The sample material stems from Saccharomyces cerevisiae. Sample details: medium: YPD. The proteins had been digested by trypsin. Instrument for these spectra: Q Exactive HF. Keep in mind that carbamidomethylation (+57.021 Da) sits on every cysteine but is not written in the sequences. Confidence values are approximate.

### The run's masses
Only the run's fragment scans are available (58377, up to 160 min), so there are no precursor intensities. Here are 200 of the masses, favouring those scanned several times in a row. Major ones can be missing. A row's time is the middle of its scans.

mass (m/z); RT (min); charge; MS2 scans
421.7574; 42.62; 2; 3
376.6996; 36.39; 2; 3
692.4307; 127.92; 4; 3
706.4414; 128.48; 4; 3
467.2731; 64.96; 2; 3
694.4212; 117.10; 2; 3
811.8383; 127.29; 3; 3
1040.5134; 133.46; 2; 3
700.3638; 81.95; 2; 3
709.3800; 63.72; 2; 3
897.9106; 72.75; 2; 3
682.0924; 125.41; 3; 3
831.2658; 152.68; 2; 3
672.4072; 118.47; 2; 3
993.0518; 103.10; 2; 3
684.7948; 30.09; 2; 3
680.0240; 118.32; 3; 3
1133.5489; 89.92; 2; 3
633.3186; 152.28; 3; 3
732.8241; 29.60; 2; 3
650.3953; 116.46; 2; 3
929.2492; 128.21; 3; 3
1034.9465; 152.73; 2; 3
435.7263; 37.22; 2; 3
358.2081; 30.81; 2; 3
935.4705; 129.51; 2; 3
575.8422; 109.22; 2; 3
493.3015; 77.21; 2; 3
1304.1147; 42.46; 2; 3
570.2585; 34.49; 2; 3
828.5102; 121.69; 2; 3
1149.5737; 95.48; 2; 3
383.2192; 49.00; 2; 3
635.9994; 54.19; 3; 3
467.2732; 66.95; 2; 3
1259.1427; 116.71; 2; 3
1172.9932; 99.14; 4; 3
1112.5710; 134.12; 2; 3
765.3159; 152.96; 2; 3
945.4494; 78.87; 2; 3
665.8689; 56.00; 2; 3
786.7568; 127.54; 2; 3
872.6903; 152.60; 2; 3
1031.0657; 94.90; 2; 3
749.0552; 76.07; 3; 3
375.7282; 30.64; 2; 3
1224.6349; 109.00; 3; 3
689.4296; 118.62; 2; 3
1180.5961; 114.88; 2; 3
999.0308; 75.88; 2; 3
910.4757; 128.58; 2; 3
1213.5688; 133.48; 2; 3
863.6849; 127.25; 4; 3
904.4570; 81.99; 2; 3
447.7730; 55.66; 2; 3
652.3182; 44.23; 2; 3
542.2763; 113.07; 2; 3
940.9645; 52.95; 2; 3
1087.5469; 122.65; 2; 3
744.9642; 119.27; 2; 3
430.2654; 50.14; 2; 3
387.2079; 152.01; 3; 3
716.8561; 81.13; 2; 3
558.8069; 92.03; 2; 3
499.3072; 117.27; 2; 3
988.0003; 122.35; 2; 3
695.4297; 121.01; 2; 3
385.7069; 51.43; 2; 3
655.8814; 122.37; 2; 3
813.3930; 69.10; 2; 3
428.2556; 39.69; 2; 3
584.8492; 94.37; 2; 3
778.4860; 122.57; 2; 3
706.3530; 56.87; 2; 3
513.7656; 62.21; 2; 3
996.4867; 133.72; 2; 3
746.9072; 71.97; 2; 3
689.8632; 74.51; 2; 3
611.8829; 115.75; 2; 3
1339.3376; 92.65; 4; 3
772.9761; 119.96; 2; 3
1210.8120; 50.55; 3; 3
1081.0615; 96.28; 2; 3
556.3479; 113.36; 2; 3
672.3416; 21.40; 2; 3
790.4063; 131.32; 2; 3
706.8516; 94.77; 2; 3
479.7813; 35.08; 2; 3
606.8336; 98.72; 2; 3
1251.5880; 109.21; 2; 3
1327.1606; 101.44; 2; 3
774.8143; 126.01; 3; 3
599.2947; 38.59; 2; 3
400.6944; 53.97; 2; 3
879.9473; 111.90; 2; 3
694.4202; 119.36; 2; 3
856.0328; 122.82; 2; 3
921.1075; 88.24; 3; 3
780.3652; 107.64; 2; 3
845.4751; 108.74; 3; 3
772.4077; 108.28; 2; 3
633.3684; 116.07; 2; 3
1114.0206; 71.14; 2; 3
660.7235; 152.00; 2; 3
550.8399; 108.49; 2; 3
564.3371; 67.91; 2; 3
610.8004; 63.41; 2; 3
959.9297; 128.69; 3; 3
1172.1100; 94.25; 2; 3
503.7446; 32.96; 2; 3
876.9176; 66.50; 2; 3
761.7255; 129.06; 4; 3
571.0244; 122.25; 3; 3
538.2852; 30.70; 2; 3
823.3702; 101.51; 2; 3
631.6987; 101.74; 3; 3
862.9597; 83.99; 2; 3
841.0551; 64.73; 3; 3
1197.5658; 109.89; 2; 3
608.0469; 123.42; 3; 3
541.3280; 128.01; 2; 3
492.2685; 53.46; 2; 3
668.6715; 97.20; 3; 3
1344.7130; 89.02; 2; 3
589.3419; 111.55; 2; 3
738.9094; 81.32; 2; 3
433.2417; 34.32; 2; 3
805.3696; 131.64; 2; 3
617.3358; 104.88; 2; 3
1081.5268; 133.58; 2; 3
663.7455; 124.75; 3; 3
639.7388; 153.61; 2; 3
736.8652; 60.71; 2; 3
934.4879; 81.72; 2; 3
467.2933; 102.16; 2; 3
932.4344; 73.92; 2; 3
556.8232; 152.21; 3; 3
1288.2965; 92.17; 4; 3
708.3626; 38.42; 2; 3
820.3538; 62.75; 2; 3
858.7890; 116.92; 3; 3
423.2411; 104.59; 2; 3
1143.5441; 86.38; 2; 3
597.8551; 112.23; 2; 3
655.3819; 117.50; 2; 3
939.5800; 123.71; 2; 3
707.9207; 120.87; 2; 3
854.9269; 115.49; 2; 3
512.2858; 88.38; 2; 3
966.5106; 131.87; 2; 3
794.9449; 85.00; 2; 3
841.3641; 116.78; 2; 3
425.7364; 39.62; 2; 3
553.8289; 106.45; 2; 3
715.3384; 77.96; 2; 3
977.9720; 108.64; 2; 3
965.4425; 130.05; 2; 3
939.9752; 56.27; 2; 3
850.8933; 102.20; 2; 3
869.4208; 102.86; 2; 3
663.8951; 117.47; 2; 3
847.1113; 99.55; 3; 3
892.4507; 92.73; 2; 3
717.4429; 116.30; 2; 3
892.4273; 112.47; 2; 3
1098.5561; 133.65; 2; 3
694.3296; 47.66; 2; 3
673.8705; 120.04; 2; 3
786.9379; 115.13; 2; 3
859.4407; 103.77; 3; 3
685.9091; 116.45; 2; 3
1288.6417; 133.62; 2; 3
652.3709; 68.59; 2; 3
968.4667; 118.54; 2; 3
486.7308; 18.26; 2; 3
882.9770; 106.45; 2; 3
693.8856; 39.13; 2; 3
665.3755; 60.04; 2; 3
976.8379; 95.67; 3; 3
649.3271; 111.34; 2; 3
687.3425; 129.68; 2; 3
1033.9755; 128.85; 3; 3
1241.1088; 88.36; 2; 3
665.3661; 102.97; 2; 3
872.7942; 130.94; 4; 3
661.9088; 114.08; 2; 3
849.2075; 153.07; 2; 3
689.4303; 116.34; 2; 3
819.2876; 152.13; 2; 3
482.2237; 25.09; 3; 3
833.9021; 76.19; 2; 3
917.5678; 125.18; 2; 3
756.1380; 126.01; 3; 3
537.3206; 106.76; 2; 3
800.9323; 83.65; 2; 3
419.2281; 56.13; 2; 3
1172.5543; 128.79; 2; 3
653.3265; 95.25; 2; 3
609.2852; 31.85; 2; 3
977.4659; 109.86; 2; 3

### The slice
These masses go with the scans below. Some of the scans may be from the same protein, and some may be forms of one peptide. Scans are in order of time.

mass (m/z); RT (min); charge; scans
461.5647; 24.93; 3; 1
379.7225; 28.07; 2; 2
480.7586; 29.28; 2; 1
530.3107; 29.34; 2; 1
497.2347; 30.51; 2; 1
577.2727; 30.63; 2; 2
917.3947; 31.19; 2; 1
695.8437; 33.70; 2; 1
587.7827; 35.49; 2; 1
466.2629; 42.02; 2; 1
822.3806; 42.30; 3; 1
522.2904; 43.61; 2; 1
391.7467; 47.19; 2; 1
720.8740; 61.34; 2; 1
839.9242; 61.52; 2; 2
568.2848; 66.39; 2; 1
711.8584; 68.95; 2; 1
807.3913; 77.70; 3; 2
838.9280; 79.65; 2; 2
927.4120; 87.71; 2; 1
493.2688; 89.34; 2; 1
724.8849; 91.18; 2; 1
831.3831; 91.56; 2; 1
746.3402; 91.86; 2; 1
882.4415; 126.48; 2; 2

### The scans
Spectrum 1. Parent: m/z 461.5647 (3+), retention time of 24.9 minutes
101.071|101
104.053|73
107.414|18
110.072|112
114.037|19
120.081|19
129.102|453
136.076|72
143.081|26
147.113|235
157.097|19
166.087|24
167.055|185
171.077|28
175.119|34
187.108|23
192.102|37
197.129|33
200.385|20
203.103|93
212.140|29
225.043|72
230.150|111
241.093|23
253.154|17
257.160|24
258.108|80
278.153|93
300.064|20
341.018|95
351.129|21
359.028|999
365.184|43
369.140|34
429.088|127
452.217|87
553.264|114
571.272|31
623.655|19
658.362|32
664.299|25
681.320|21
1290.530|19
Proposed sequence: TKTEELQTSSMK (very strong)
Fragment annotation:
- 147.11: y1
- 278.15: y2
- 365.18: y3
- 452.22: y4
- 553.26: y5
- 681.32: y6
- 230.15: b2
- 129.10: y1-H2O
- 664.30: y6-NH3
- 212.14: b2-H2O
- 157.10: b3-H2O²⁺
- 571.27: b5-H2O
- 101.07: Q immonium
- 104.05: M immonium

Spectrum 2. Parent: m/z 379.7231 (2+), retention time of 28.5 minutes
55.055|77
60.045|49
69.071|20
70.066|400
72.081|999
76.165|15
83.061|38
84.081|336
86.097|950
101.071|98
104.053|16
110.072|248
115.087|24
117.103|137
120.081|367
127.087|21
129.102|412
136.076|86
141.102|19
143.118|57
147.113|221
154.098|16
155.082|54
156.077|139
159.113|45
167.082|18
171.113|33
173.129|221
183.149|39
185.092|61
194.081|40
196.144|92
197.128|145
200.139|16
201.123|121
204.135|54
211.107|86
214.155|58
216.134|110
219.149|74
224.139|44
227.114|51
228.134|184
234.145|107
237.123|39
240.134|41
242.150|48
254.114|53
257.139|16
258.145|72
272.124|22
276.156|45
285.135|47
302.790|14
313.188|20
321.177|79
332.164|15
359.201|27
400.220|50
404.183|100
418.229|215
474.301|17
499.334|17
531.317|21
Proposed sequence: VQIPSSK (strong); alternatively LNISPSK (very weak)
The fragments do not clearly separate these candidates.
Fragment annotation under the best match:
- 147.11: y1
- 234.15: y2
- 321.18: y3
- 418.23: y4
- 531.32: y5
- 228.13: b2
- 129.10: y1-H2O
- 216.13: y2-H2O
- 400.22: y4-H2O
- 211.11: b2-NH3
- 200.14: a2
- 167.08: internal PS-H2O
- 185.09: internal PS
- 214.16: internal QI-CO
- 242.15: internal QI
- 254.11: internal PSS-H2O
- 272.12: internal PSS
- 60.05: S immonium
- 70.07: P immonium
- 72.08: V immonium
- 84.08: K-NH3 immonium
- 86.10: L/I immonium
- 101.07: Q immonium

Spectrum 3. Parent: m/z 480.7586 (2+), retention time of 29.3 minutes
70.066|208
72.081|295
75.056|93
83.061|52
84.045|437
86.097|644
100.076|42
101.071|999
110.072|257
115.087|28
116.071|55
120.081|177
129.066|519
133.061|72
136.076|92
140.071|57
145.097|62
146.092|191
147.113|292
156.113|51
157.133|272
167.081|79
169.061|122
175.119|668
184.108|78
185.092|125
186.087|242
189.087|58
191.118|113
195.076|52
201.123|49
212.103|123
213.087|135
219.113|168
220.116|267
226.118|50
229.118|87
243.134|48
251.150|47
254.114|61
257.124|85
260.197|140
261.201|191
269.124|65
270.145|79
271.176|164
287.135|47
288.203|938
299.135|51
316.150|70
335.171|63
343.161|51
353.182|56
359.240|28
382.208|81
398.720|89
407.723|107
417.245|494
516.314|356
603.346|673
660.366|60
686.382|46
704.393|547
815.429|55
Proposed sequence: AGQTSVEIR (very strong)
Fragment annotation:
- 175.12: y1
- 288.20: y2
- 417.25: y3
- 516.31: y4
- 603.35: y5
- 704.39: y6
- 129.07: b2
- 257.12: b3
- 271.18: y2-NH3
- 686.38: y6-H2O
- 815.43: y7-NH3
- 407.72: y7-H2O²⁺
- 101.07: a2
- 186.09: internal GQ
- 189.09: internal TS
- 201.12: internal VE-CO
- 229.12: internal VE
- 243.13: internal EI
- 269.12: internal GQT-H2O
- 287.14: internal GQT
- 316.15: internal SVE
- 72.08: V immonium
- 84.05: E-H2O immonium
- 86.10: L/I immonium

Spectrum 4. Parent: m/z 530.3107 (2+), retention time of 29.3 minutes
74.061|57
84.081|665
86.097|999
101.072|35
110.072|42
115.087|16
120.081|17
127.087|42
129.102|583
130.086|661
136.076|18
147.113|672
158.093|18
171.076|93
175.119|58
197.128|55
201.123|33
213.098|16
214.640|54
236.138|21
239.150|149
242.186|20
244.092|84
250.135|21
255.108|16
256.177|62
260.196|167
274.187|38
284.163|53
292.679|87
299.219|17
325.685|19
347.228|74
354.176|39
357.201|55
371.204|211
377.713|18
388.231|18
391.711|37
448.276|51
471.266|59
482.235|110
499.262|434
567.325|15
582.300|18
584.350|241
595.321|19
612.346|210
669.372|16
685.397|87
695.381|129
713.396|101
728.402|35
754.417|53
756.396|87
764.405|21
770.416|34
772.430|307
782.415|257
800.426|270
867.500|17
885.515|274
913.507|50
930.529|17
Proposed sequence: VRDQITSLK (very strong)
Fragment annotation:
- 147.11: y1
- 260.20: y2
- 347.23: y3
- 448.28: y4
- 256.18: b2
- 371.20: b3
- 499.26: b4
- 250.14: b4²⁺
- 612.35: b5
- 713.40: b6
- 357.20: b6²⁺
- 800.43: b7
- 913.51: b8
- 129.10: y1-H2O
- 130.09: y1-NH3
- 242.19: y2-H2O
- 239.15: b2-NH3
- 354.18: b3-NH3
- 482.24: b4-NH3
- 595.32: b5-NH3
- 695.38: b6-H2O
- 782.42: b7-H2O
- 391.71: b7-H2O²⁺
- 471.27: a4
- 584.35: a5
- 685.40: a6
- 772.43: a7
- 885.52: a8
- 201.12: internal SL
- 244.09: internal DQ
- 74.06: T immonium
- 84.08: K-NH3 immonium
- 86.10: L/I immonium
- 101.07: Q immonium

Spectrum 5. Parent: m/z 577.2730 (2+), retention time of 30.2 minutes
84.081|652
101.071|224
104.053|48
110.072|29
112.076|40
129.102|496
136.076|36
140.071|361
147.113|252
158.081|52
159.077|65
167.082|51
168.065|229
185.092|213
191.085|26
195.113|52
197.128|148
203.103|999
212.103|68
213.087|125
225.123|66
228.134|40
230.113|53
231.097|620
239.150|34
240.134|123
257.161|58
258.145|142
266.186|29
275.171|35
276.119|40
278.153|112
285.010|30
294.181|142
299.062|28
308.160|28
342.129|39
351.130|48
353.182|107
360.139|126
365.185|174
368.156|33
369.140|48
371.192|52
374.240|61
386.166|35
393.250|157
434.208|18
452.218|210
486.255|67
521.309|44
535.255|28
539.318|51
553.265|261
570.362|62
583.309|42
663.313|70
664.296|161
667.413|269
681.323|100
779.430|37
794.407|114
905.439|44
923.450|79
Compared with scan 1, the neutral mass is about 229.14 Da lighter. Recurring here: that scan's y1, y2, y3, y4, y5 and y6.
Proposed sequence: TEELQTSSMK (very strong)
Fragment annotation:
- 147.11: y1
- 278.15: y2
- 365.19: y3
- 452.22: y4
- 553.27: y5
- 681.32: y6
- 794.41: y7
- 923.45: y8
- 231.10: b2
- 360.14: b3
- 129.10: y1-H2O
- 434.21: y4-H2O
- 535.26: y5-H2O
- 663.31: y6-H2O
- 664.30: y6-NH3
- 905.44: y8-H2O
- 213.09: b2-H2O
- 342.13: b3-H2O
- 203.10: a2
- 212.10: internal QT-H2O
- 230.11: internal QT
- 276.12: internal TSS
- 353.18: internal ELQ-H2O
- 371.19: internal ELQ
- 84.08: K-NH3 immonium
- 101.07: Q immonium
- 104.05: M immonium
Probably mixed in: KEEVPPVVQK [z=2] - b2 258.15, y2 275.17, y3 374.24, b4 486.26, y5 570.36, b5 583.31, y6 667.41, b7 779.43

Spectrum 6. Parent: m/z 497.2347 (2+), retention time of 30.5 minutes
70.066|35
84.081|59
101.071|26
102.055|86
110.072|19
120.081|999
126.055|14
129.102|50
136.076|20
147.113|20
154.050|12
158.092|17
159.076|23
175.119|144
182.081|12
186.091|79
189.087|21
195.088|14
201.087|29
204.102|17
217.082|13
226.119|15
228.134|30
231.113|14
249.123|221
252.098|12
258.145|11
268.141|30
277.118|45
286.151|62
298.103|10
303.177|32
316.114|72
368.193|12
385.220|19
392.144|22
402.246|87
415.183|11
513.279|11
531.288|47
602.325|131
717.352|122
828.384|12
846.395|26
Proposed sequence: FEDAEVQR (very strong)
Fragment annotation:
- 175.12: y1
- 303.18: y2
- 402.25: y3
- 531.29: y4
- 602.33: y5
- 717.35: y6
- 846.40: y7
- 277.12: b2
- 392.14: b3
- 158.09: y1-NH3
- 286.15: y2-NH3
- 385.22: y3-NH3
- 513.28: y4-H2O
- 828.38: y7-H2O
- 249.12: a2
- 201.09: internal AE
- 228.13: internal VQ
- 298.10: internal EDA-H2O
- 316.11: internal EDA
- 415.18: internal DAEV
- 101.07: Q immonium
- 102.06: E immonium
- 120.08: F immonium

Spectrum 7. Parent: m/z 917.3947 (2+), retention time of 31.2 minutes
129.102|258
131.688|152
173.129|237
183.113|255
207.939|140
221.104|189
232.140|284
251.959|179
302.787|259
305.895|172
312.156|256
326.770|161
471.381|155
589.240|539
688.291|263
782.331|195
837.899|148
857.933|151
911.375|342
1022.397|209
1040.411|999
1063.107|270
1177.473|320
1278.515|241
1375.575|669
Proposed sequence: ISEEPTHEEEYEEGR (very strong)
Fragment annotation:
- 232.14: y2
- 782.33: y6
- 911.38: y7
- 1040.41: y8
- 1177.47: y9
- 589.24: y9²⁺
- 1278.52: y10
- 1375.58: y11
- 688.29: y11²⁺
- 1022.40: y8-H2O
- 183.11: b2-H2O
- 312.16: b3-H2O
- 173.13: a2

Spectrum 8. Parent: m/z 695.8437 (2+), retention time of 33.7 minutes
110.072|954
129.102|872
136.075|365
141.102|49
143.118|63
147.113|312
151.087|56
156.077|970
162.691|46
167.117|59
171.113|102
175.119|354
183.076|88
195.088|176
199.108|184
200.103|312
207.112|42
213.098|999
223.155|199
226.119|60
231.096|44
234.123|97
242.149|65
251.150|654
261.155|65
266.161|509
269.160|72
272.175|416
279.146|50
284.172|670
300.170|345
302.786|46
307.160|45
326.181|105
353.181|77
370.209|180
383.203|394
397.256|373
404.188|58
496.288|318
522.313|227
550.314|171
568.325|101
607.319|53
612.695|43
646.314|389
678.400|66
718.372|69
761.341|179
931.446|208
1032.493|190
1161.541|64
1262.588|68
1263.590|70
Proposed sequence: KTETGIDLENDR (strong)
Fragment annotation:
- 175.12: y1
- 404.19: y3
- 646.31: y5
- 761.34: y6
- 931.45: y8
- 1032.49: y9
- 1161.54: y10
- 1262.59: y11
- 307.16: b6-NH3²⁺
- 1263.59: y11 13C

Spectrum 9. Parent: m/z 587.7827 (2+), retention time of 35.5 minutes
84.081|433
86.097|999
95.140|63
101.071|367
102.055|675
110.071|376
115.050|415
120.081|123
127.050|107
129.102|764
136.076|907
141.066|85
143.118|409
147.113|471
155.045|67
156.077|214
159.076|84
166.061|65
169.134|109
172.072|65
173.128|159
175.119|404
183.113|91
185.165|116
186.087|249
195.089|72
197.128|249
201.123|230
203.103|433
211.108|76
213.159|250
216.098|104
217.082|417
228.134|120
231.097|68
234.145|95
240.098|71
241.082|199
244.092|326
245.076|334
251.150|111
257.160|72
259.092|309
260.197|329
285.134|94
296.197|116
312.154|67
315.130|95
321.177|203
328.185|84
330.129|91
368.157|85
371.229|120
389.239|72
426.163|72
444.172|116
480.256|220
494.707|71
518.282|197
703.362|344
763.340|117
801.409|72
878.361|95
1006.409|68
Proposed sequence: GGEEVNAEELK (very strong)
Fragment annotation:
- 147.11: y1
- 260.20: y2
- 389.24: y3
- 518.28: y4
- 703.36: y6
- 115.05: b2
- 244.09: b3
- 129.10: y1-H2O
- 371.23: y3-H2O
- 216.10: a3
- 315.13: internal NAE
- 330.13: internal AEE
- 444.17: internal NAEE
- 84.08: K-NH3 immonium
- 86.10: L/I immonium
- 102.06: E immonium

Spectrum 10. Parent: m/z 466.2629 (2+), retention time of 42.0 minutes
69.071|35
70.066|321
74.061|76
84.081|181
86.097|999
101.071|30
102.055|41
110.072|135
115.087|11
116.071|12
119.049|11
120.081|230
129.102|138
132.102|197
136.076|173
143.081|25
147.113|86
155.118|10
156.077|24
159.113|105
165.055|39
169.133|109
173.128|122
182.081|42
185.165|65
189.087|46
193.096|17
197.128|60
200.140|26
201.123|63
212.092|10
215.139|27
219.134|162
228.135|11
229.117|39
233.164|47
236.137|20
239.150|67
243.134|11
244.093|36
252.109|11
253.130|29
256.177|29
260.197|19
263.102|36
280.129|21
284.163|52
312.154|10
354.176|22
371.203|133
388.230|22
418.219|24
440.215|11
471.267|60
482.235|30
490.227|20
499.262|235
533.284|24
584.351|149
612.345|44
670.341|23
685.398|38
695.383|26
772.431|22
Compared with scan 4, the neutral mass is about 128.10 Da lighter. Shared peaks include that scan's b2, b3, b4 and b5. Shifted by that mass: scan 4's y2 to 132.10 (y1 here), y3 to 219.13 (y2 here).
Proposed sequence: VRDQITSL (very strong)
Fragment annotation:
- 132.10: y1
- 219.13: y2
- 256.18: b2
- 371.20: b3
- 499.26: b4
- 612.35: b5
- 201.12: y2-H2O
- 239.15: b2-NH3
- 354.18: b3-NH3
- 482.24: b4-NH3
- 695.38: b6-H2O
- 471.27: a4
- 584.35: a5
- 189.09: internal TS
- 197.13: internal IT-H2O
- 215.14: internal IT
- 244.09: internal DQ
- 74.06: T immonium
- 86.10: L/I immonium
- 101.07: Q immonium

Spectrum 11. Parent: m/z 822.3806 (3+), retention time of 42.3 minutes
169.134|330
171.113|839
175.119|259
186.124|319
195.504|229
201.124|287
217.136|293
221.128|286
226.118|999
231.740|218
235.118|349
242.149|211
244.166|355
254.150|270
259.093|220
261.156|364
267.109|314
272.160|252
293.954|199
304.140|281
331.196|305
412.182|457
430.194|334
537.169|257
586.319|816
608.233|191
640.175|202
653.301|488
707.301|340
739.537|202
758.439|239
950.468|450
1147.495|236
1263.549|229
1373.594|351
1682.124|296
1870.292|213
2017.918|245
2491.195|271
Proposed sequence: no peptide assigned

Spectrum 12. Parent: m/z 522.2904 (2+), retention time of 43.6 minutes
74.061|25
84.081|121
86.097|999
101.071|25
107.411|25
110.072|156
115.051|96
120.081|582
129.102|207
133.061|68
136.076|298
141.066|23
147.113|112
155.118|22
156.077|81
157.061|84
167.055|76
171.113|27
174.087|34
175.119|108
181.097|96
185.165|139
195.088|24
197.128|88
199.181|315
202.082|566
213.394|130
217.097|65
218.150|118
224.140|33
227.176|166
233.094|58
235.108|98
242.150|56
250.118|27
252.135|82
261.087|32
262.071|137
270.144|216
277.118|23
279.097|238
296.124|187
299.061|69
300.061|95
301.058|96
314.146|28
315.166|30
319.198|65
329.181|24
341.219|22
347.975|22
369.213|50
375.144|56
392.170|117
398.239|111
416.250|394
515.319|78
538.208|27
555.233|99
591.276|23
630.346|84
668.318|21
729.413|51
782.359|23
Proposed sequence: SNIVDVPTAK (very strong)
Fragment annotation:
- 147.11: y1
- 218.15: y2
- 319.20: y3
- 416.25: y4
- 515.32: y5
- 630.35: y6
- 729.41: y7
- 202.08: b2
- 315.17: b3
- 129.10: y1-H2O
- 398.24: y4-H2O
- 174.09: a2
- 252.14: internal PTA-H2O
- 270.14: internal PTA
- 369.21: internal VPTA
- 74.06: T immonium
- 84.08: K-NH3 immonium
- 86.10: L/I immonium

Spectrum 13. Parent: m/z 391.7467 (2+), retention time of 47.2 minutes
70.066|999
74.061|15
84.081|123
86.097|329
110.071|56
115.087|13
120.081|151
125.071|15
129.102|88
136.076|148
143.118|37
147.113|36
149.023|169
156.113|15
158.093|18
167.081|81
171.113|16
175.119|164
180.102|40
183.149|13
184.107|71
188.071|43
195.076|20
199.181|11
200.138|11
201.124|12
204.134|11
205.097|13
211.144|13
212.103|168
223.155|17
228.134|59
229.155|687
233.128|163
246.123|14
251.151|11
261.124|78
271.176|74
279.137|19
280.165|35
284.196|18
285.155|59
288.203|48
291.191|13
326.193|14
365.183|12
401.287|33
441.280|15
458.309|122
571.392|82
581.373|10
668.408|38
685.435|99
Proposed sequence: PNLGIIR (very strong)
Fragment annotation:
- 175.12: y1
- 288.20: y2
- 401.29: y3
- 458.31: y4
- 571.39: y5
- 685.44: y6
- 212.10: b2
- 158.09: y1-NH3
- 271.18: y2-NH3
- 441.28: y4-NH3
- 668.41: y6-NH3
- 195.08: b2-NH3
- 365.18: b4-NH3
- 184.11: a2
- 143.12: internal LG-CO
- 171.11: internal LG
- 200.14: internal NL-CO
- 228.13: internal NL
- 284.20: internal LGI
- 285.16: internal NLG
- 70.07: P immonium
- 86.10: L/I immonium

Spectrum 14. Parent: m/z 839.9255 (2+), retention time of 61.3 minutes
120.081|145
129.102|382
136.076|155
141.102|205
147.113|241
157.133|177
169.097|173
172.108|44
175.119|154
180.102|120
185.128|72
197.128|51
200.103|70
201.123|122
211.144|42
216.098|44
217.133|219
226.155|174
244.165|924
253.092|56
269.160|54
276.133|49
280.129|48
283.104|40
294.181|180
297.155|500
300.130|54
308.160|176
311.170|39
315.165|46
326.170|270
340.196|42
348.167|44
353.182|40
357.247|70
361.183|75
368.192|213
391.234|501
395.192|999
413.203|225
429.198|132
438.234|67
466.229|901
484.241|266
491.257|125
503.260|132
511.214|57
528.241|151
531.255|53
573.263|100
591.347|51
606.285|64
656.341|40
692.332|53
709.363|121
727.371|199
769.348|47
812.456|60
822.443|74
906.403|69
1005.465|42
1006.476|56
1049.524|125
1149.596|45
Proposed sequence: PAQAYVSQQDSLPFK (very strong)
Fragment annotation:
- 147.11: y1
- 294.18: y2
- 391.23: y3
- 591.35: y5
- 1049.52: y9
- 169.10: b2
- 297.16: b3
- 368.19: b4
- 531.26: b5
- 129.10: y1-H2O
- 280.13: b3-NH3
- 141.10: a2
- 269.16: a3
- 340.20: a4
- 503.26: a5
- 315.17: internal VSQ
- 413.20: internal DSLP
- 120.08: F immonium
- 136.08: Y immonium

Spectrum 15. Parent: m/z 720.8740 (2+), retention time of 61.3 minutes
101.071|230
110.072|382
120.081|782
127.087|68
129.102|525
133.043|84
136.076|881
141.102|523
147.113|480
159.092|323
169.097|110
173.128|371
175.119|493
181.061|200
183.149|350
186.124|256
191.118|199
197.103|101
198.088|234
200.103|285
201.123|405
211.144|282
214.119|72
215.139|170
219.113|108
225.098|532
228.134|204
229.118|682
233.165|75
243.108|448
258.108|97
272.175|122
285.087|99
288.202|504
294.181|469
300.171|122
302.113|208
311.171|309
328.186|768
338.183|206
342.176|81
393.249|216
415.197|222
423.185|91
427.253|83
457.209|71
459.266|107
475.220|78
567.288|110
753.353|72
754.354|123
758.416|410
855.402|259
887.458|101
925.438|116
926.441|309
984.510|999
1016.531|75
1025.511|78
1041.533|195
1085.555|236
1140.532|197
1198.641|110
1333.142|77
Proposed sequence: QNITPEGLENIGR (very strong)
Fragment annotation:
- 175.12: y1
- 459.27: y4
- 758.42: y7
- 887.46: y8
- 984.51: y9
- 1085.56: y10
- 1198.64: y11
- 243.11: b2
- 225.10: b2-H2O
- 338.18: b3-H2O
- 101.07: a1

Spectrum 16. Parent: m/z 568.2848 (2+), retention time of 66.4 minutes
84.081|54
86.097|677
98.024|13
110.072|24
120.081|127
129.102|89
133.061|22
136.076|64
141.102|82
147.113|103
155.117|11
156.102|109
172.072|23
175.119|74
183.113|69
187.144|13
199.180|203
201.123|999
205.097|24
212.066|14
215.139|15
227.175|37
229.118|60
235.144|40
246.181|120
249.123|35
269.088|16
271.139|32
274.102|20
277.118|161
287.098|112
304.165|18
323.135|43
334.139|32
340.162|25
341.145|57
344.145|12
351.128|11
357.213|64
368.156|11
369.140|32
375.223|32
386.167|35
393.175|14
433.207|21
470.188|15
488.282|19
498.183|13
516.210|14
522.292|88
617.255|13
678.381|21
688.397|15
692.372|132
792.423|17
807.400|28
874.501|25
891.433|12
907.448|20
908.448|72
Proposed sequence: DIDNGVFEVK (very strong)
Fragment annotation:
- 147.11: y1
- 246.18: y2
- 375.22: y3
- 522.29: y4
- 678.38: y6
- 792.42: y7
- 907.45: y8
- 229.12: b2
- 344.15: b3
- 129.10: y1-H2O
- 357.21: y3-H2O
- 498.18: b5-NH3
- 201.12: a2
- 172.07: internal NG
- 249.12: internal FE-CO
- 271.14: internal NGV
- 277.12: internal FE
- 287.10: internal DNG
- 304.17: internal GVF
- 386.17: internal DNGV
- 433.21: internal GVFE
- 84.08: K-NH3 immonium
- 86.10: L/I immonium
- 120.08: F immonium

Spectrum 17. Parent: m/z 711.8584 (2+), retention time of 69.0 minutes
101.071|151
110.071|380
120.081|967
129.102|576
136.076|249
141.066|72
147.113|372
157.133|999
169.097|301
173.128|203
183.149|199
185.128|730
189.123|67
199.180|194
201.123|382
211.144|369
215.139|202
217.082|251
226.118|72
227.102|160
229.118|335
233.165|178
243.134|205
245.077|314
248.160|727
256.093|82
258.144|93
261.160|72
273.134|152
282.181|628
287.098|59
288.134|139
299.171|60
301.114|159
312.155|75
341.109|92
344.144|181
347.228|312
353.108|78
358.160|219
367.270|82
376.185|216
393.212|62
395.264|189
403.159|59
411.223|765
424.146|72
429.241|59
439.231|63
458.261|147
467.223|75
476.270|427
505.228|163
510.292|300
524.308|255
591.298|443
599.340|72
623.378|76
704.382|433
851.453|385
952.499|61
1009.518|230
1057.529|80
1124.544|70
Proposed sequence: LANDGTFLDEVTK (very strong)
Fragment annotation:
- 147.11: y1
- 248.16: y2
- 347.23: y3
- 476.27: y4
- 591.30: y5
- 704.38: y6
- 851.45: y7
- 952.50: y8
- 1009.52: y9
- 1124.54: y10
- 185.13: b2
- 299.17: b3
- 129.10: y1-H2O
- 458.26: y4-H2O
- 157.13: a2
- 173.13: internal VT-CO
- 201.12: internal VT
- 217.08: internal DE-CO
- 229.12: internal LD
- 233.17: internal FL-CO
- 245.08: internal DE
- 261.16: internal FL
- 287.10: internal NDG
- 301.11: internal AND
- 344.14: internal DEV
- 358.16: internal LDE
- 376.19: internal FLD
- 505.23: internal FLDE
- 120.08: F immonium

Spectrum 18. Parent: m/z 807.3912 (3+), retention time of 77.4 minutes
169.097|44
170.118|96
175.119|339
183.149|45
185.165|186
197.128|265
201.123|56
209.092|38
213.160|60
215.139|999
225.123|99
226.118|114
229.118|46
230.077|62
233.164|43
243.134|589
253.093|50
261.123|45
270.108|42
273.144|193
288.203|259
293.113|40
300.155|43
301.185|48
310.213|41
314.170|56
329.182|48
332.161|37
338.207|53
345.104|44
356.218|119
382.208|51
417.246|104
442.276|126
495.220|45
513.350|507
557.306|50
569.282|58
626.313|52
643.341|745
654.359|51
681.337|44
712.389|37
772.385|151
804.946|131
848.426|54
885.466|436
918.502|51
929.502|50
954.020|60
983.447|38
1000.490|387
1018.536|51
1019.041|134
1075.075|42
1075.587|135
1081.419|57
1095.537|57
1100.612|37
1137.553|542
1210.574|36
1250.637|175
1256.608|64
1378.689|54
Proposed sequence: EILVGADNDDQLHDLEPEELR (very strong)
Fragment annotation:
- 175.12: y1
- 288.20: y2
- 417.25: y3
- 643.34: y5
- 772.39: y6
- 885.47: y7
- 1000.49: y8
- 1137.55: y9
- 569.28: y9²⁺
- 1250.64: y10
- 1378.69: y11
- 983.45: y17²⁺
- 243.13: b2
- 356.22: b3
- 626.31: y5-NH3
- 681.34: y11-NH3²⁺
- 225.12: b2-H2O
- 338.21: b3-H2O
- 215.14: a2
- 1210.57: p²⁺
- 185.17: internal LV-CO
- 201.12: internal DL-CO
- 213.16: internal LV
- 229.12: internal DL
- 230.08: internal DN
- 253.09: internal HD
- 345.10: internal DND
- 495.22: internal HDLE

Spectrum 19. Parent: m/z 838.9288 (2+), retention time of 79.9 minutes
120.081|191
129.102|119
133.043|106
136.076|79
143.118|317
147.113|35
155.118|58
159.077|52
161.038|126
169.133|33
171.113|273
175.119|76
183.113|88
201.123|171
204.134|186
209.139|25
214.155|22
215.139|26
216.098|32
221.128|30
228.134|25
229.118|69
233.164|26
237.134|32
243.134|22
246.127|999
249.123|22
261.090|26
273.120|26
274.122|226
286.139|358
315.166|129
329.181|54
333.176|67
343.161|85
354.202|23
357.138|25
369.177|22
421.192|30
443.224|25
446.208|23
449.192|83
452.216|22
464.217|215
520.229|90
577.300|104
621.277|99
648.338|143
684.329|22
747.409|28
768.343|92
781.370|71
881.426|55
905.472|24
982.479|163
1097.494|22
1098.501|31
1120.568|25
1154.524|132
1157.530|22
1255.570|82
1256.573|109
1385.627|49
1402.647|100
Proposed sequence: GIDLGTTNSAVAIMEGK (very strong)
Fragment annotation:
- 147.11: y1
- 204.13: y2
- 333.18: y3
- 464.22: y4
- 577.30: y5
- 648.34: y6
- 747.41: y7
- 905.47: y9
- 1120.57: y11
- 171.11: b2
- 286.14: b3
- 129.10: y1-H2O
- 315.17: y3-H2O
- 446.21: y4-H2O
- 143.12: a2
- 273.12: internal NSA
- 329.18: internal SAVA

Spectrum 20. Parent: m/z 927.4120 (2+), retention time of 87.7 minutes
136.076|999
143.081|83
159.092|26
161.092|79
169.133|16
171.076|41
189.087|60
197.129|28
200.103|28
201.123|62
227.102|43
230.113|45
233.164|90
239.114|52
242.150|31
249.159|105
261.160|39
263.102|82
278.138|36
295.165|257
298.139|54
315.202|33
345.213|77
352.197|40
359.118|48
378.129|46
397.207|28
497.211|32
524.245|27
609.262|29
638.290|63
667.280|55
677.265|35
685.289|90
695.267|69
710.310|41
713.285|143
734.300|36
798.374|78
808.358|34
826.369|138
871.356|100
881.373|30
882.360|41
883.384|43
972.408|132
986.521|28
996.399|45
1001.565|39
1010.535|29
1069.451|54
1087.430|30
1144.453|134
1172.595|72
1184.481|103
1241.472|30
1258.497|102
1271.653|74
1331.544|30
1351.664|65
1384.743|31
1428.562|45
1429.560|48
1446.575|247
Proposed sequence: STNGDTHLGGEDFDIYL (very strong)
Fragment annotation:
- 295.17: y2
- 189.09: b2
- 713.29: b7
- 826.37: b8
- 883.38: b9
- 1069.45: b11
- 1184.48: b12
- 1331.54: b13
- 1446.58: b14
- 171.08: b2-H2O
- 695.27: b7-H2O
- 808.36: b8-H2O
- 1428.56: b14-H2O
- 1429.56: b14-NH3
- 161.09: a2
- 685.29: a7
- 798.37: a8
- 239.11: internal TH
- 263.10: internal DF
- 352.20: internal THL
- 359.12: internal GGED
- 378.13: internal DFD
- 136.08: Y immonium

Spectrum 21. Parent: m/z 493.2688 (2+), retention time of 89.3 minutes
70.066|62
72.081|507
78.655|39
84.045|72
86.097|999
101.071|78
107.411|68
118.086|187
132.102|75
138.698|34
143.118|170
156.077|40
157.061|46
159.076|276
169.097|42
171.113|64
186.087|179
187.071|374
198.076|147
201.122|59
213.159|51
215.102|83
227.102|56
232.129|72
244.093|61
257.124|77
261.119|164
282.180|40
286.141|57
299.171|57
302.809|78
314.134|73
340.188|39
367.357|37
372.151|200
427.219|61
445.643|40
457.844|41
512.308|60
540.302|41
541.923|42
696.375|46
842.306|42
Proposed sequence: DAGQIVGLNV (very strong)
Fragment annotation:
- 118.09: y1
- 232.13: y2
- 187.07: b2
- 244.09: b3
- 372.15: b4
- 215.10: y2-NH3
- 159.08: a2
- 143.12: internal GL-CO
- 171.11: internal GL
- 186.09: internal GQ
- 213.16: internal IV
- 257.12: internal AGQ
- 299.17: internal GQI
- 72.08: V immonium
- 84.05: Q-NH3 immonium
- 86.10: L/I immonium
- 101.07: Q immonium

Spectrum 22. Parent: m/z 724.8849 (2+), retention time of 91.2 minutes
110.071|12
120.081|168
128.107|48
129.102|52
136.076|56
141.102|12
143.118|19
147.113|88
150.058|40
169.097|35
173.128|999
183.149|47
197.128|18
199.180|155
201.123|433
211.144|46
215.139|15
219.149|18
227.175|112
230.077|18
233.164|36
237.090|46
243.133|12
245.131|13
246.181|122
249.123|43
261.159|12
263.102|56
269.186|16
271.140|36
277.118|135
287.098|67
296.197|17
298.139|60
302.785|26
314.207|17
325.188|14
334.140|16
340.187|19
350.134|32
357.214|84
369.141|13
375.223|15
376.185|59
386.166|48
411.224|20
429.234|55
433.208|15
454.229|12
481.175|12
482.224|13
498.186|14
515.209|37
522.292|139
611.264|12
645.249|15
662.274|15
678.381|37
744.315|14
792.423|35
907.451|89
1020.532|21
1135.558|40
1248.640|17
Compared with scan 16, the neutral mass is about 313.20 Da heavier. Shared peaks include that scan's y1, y2, y3, y4, y6, y7 and y8.
Proposed sequence: SILDIDNGVFEVK (very strong)
Fragment annotation:
- 147.11: y1
- 246.18: y2
- 375.22: y3
- 522.29: y4
- 678.38: y6
- 792.42: y7
- 907.45: y8
- 454.23: y8²⁺
- 1020.53: y9
- 1135.56: y10
- 1248.64: y11
- 201.12: b2
- 314.21: b3
- 429.23: b4
- 129.10: y1-H2O
- 357.21: y3-H2O
- 296.20: b3-H2O
- 411.22: b4-H2O
- 173.13: a2
- 199.18: internal IL-CO
- 227.18: internal IL
- 230.08: internal DN
- 249.12: internal FE-CO
- 271.14: internal NGV
- 277.12: internal FE
- 287.10: internal DNG
- 376.19: internal VFE
- 386.17: internal DNGV
- 433.21: internal GVFE
- 120.08: F immonium

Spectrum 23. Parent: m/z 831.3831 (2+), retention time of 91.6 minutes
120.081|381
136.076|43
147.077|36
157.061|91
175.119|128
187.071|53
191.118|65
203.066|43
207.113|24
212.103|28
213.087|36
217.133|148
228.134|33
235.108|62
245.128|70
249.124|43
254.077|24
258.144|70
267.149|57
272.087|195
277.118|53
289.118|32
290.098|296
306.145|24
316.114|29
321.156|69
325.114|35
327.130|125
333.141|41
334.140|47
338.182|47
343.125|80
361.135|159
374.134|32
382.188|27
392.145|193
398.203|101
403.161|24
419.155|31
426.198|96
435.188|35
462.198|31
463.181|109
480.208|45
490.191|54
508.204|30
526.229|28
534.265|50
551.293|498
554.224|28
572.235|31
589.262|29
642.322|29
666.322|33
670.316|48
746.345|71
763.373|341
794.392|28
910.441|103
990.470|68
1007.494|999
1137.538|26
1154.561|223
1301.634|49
Proposed sequence: SSDAFFPFPDNVYR (very strong)
Fragment annotation:
- 175.12: y1
- 338.18: y2
- 551.29: y4
- 666.32: y5
- 763.37: y6
- 910.44: y7
- 1007.49: y8
- 1154.56: y9
- 1301.63: y10
- 290.10: b3
- 361.14: b4
- 508.20: b5
- 321.16: y2-NH3
- 534.27: y4-NH3
- 746.35: y6-NH3
- 990.47: y8-NH3
- 1137.54: y9-NH3
- 157.06: b2-H2O
- 272.09: b3-H2O
- 343.13: b4-H2O
- 490.19: b5-H2O
- 147.08: a2
- 333.14: a4
- 480.21: a5
- 187.07: internal DA
- 203.07: internal SD
- 213.09: internal PD
- 217.13: internal FP-CO
- 245.13: internal FP
- 327.13: internal PDN
- 334.14: internal DAF
- 426.20: internal PDNV
- 589.26: internal PDNVY
- 670.32: internal PFPDNV
- 120.08: F immonium
- 136.08: Y immonium

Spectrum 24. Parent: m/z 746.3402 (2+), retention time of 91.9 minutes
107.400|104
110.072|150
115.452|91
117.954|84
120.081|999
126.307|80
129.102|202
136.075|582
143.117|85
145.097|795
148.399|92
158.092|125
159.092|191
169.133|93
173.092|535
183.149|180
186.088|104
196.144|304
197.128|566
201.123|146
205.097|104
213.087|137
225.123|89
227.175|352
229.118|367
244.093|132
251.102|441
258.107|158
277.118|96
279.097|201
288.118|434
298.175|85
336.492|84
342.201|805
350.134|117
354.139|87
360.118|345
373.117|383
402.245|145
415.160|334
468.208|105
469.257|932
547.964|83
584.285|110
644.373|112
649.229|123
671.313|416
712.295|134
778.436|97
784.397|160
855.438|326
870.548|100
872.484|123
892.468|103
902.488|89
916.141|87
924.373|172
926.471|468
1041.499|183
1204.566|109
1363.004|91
Proposed sequence: TADYDAAISDFFR (very strong)
Fragment annotation:
- 469.26: y3
- 584.29: y4
- 671.31: y5
- 784.40: y6
- 855.44: y7
- 926.47: y8
- 1041.50: y9
- 1204.57: y10
- 173.09: b2
- 288.12: b3
- 158.09: y1-NH3
- 145.10: a2
- 201.12: internal IS
- 251.10: internal DY-CO
- 258.11: internal DAA
- 279.10: internal DY
- 350.13: internal ADY
- 120.08: F immonium
- 136.08: Y immonium

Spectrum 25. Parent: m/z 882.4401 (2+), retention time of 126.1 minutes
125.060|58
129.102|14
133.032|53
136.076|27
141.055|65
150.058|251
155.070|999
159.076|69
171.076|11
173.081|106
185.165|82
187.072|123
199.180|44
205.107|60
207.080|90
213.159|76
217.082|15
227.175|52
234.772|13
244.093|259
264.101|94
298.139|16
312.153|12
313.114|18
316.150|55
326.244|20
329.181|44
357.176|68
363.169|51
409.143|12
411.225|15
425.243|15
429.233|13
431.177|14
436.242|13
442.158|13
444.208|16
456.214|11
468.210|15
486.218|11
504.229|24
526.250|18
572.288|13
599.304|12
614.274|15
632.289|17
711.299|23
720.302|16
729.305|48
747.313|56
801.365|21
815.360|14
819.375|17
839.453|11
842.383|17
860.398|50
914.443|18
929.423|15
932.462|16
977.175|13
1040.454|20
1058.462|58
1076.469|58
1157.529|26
Proposed sequence: DAGLSTSDISEVLLVGGM (very strong)
Fragment annotation:
- 150.06: y1
- 207.08: y2
- 264.10: y3
- 363.17: y4
- 187.07: b2
- 244.09: b3
- 357.18: b4
- 444.21: b5
- 632.29: b7
- 747.31: b8
- 860.40: b9
- 1076.47: b11
- 614.27: b7-H2O
- 729.31: b8-H2O
- 842.38: b9-H2O
- 929.42: b10-H2O
- 1058.46: b11-H2O
- 1157.53: b12-H2O
- 159.08: a2
- 329.18: a4
- 298.14: internal SDI-H2O
- 316.15: internal SDI
- 326.24: internal VLL
- 429.23: internal ISEV

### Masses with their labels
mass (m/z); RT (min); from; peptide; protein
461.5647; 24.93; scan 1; TKTEELQTSSMK; SSC1
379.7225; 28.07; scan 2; VQIPSSK; OPI10
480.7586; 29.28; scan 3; AGQTSVEIR; SSC1
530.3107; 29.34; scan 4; VRDQITSLK; SSC1
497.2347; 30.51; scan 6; FEDAEVQR; SSC1 (or a close relative)
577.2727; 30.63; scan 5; TEELQTSSMK; SSC1
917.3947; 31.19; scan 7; ISEEPTHEEEYEEGR; KRE5
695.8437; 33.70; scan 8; KTETGIDLENDR; SSC1
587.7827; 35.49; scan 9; GGEEVNAEELK; SSC1
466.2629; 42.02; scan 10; VRDQITSL; SSC1
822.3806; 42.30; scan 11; not assigned; -
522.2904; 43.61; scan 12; SNIVDVPTAK; ADE17
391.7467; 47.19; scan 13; PNLGIIR; OPI10
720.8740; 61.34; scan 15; QNITPEGLENIGR; HIS4
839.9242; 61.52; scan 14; PAQAYVSQQDSLPFK; ADE17
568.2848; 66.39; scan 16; DIDNGVFEVK; SSC1
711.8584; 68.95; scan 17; LANDGTFLDEVTK; OPI10
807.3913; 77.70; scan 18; EILVGADNDDQLHDLEPEELR; KRE5
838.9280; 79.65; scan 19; GIDLGTTNSAVAIMEGK; SSC1 (or a close relative)
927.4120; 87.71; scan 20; STNGDTHLGGEDFDIYL; SSC1 (or a close relative)
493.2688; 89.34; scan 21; DAGQIVGLNV; SSC1
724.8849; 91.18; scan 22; SILDIDNGVFEVK; SSC1
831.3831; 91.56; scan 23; SSDAFFPFPDNVYR; ADE17 (or a close relative)
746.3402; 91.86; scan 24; TADYDAAISDFFR; ADE17 (or a close relative)
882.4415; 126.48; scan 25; DAGLSTSDISEVLLVGGM; SSC1

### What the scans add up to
- Scans 1, 3, 4, 5, 6, 8, 9, 10, 16, 19, 20, 21, 22 and 25: 14 peptides of Import motor subunit, mitochondrial (SSC1, P0CS90). These scans cover residues 34-50, 105-112, 184-193, 230-259, 268-279, 349-366, 454-462, 588-596 and 604-626 of its 654 residues. 3 of the peptides could also come from a close relative.
- Scans 2, 13 and 17: 3 peptides of Protein OPI10 (OPI10, Q08202). These scans cover residues 85-91, 170-176 and 233-245 of its 246 residues.
- Scans 7 and 18: 2 peptides of Killer toxin-resistance protein 5 (KRE5, P22023). These scans cover residues 248-268 and 1075-1089 of its 1365 residues.
- Scans 12, 14, 23 and 24: 4 peptides of Bifunctional purine biosynthesis protein ADE17 (ADE17, P38009). These scans cover residues 181-193, 215-229, 321-330 and 537-550 of its 592 residues. 2 of the peptides could also come from a close relative.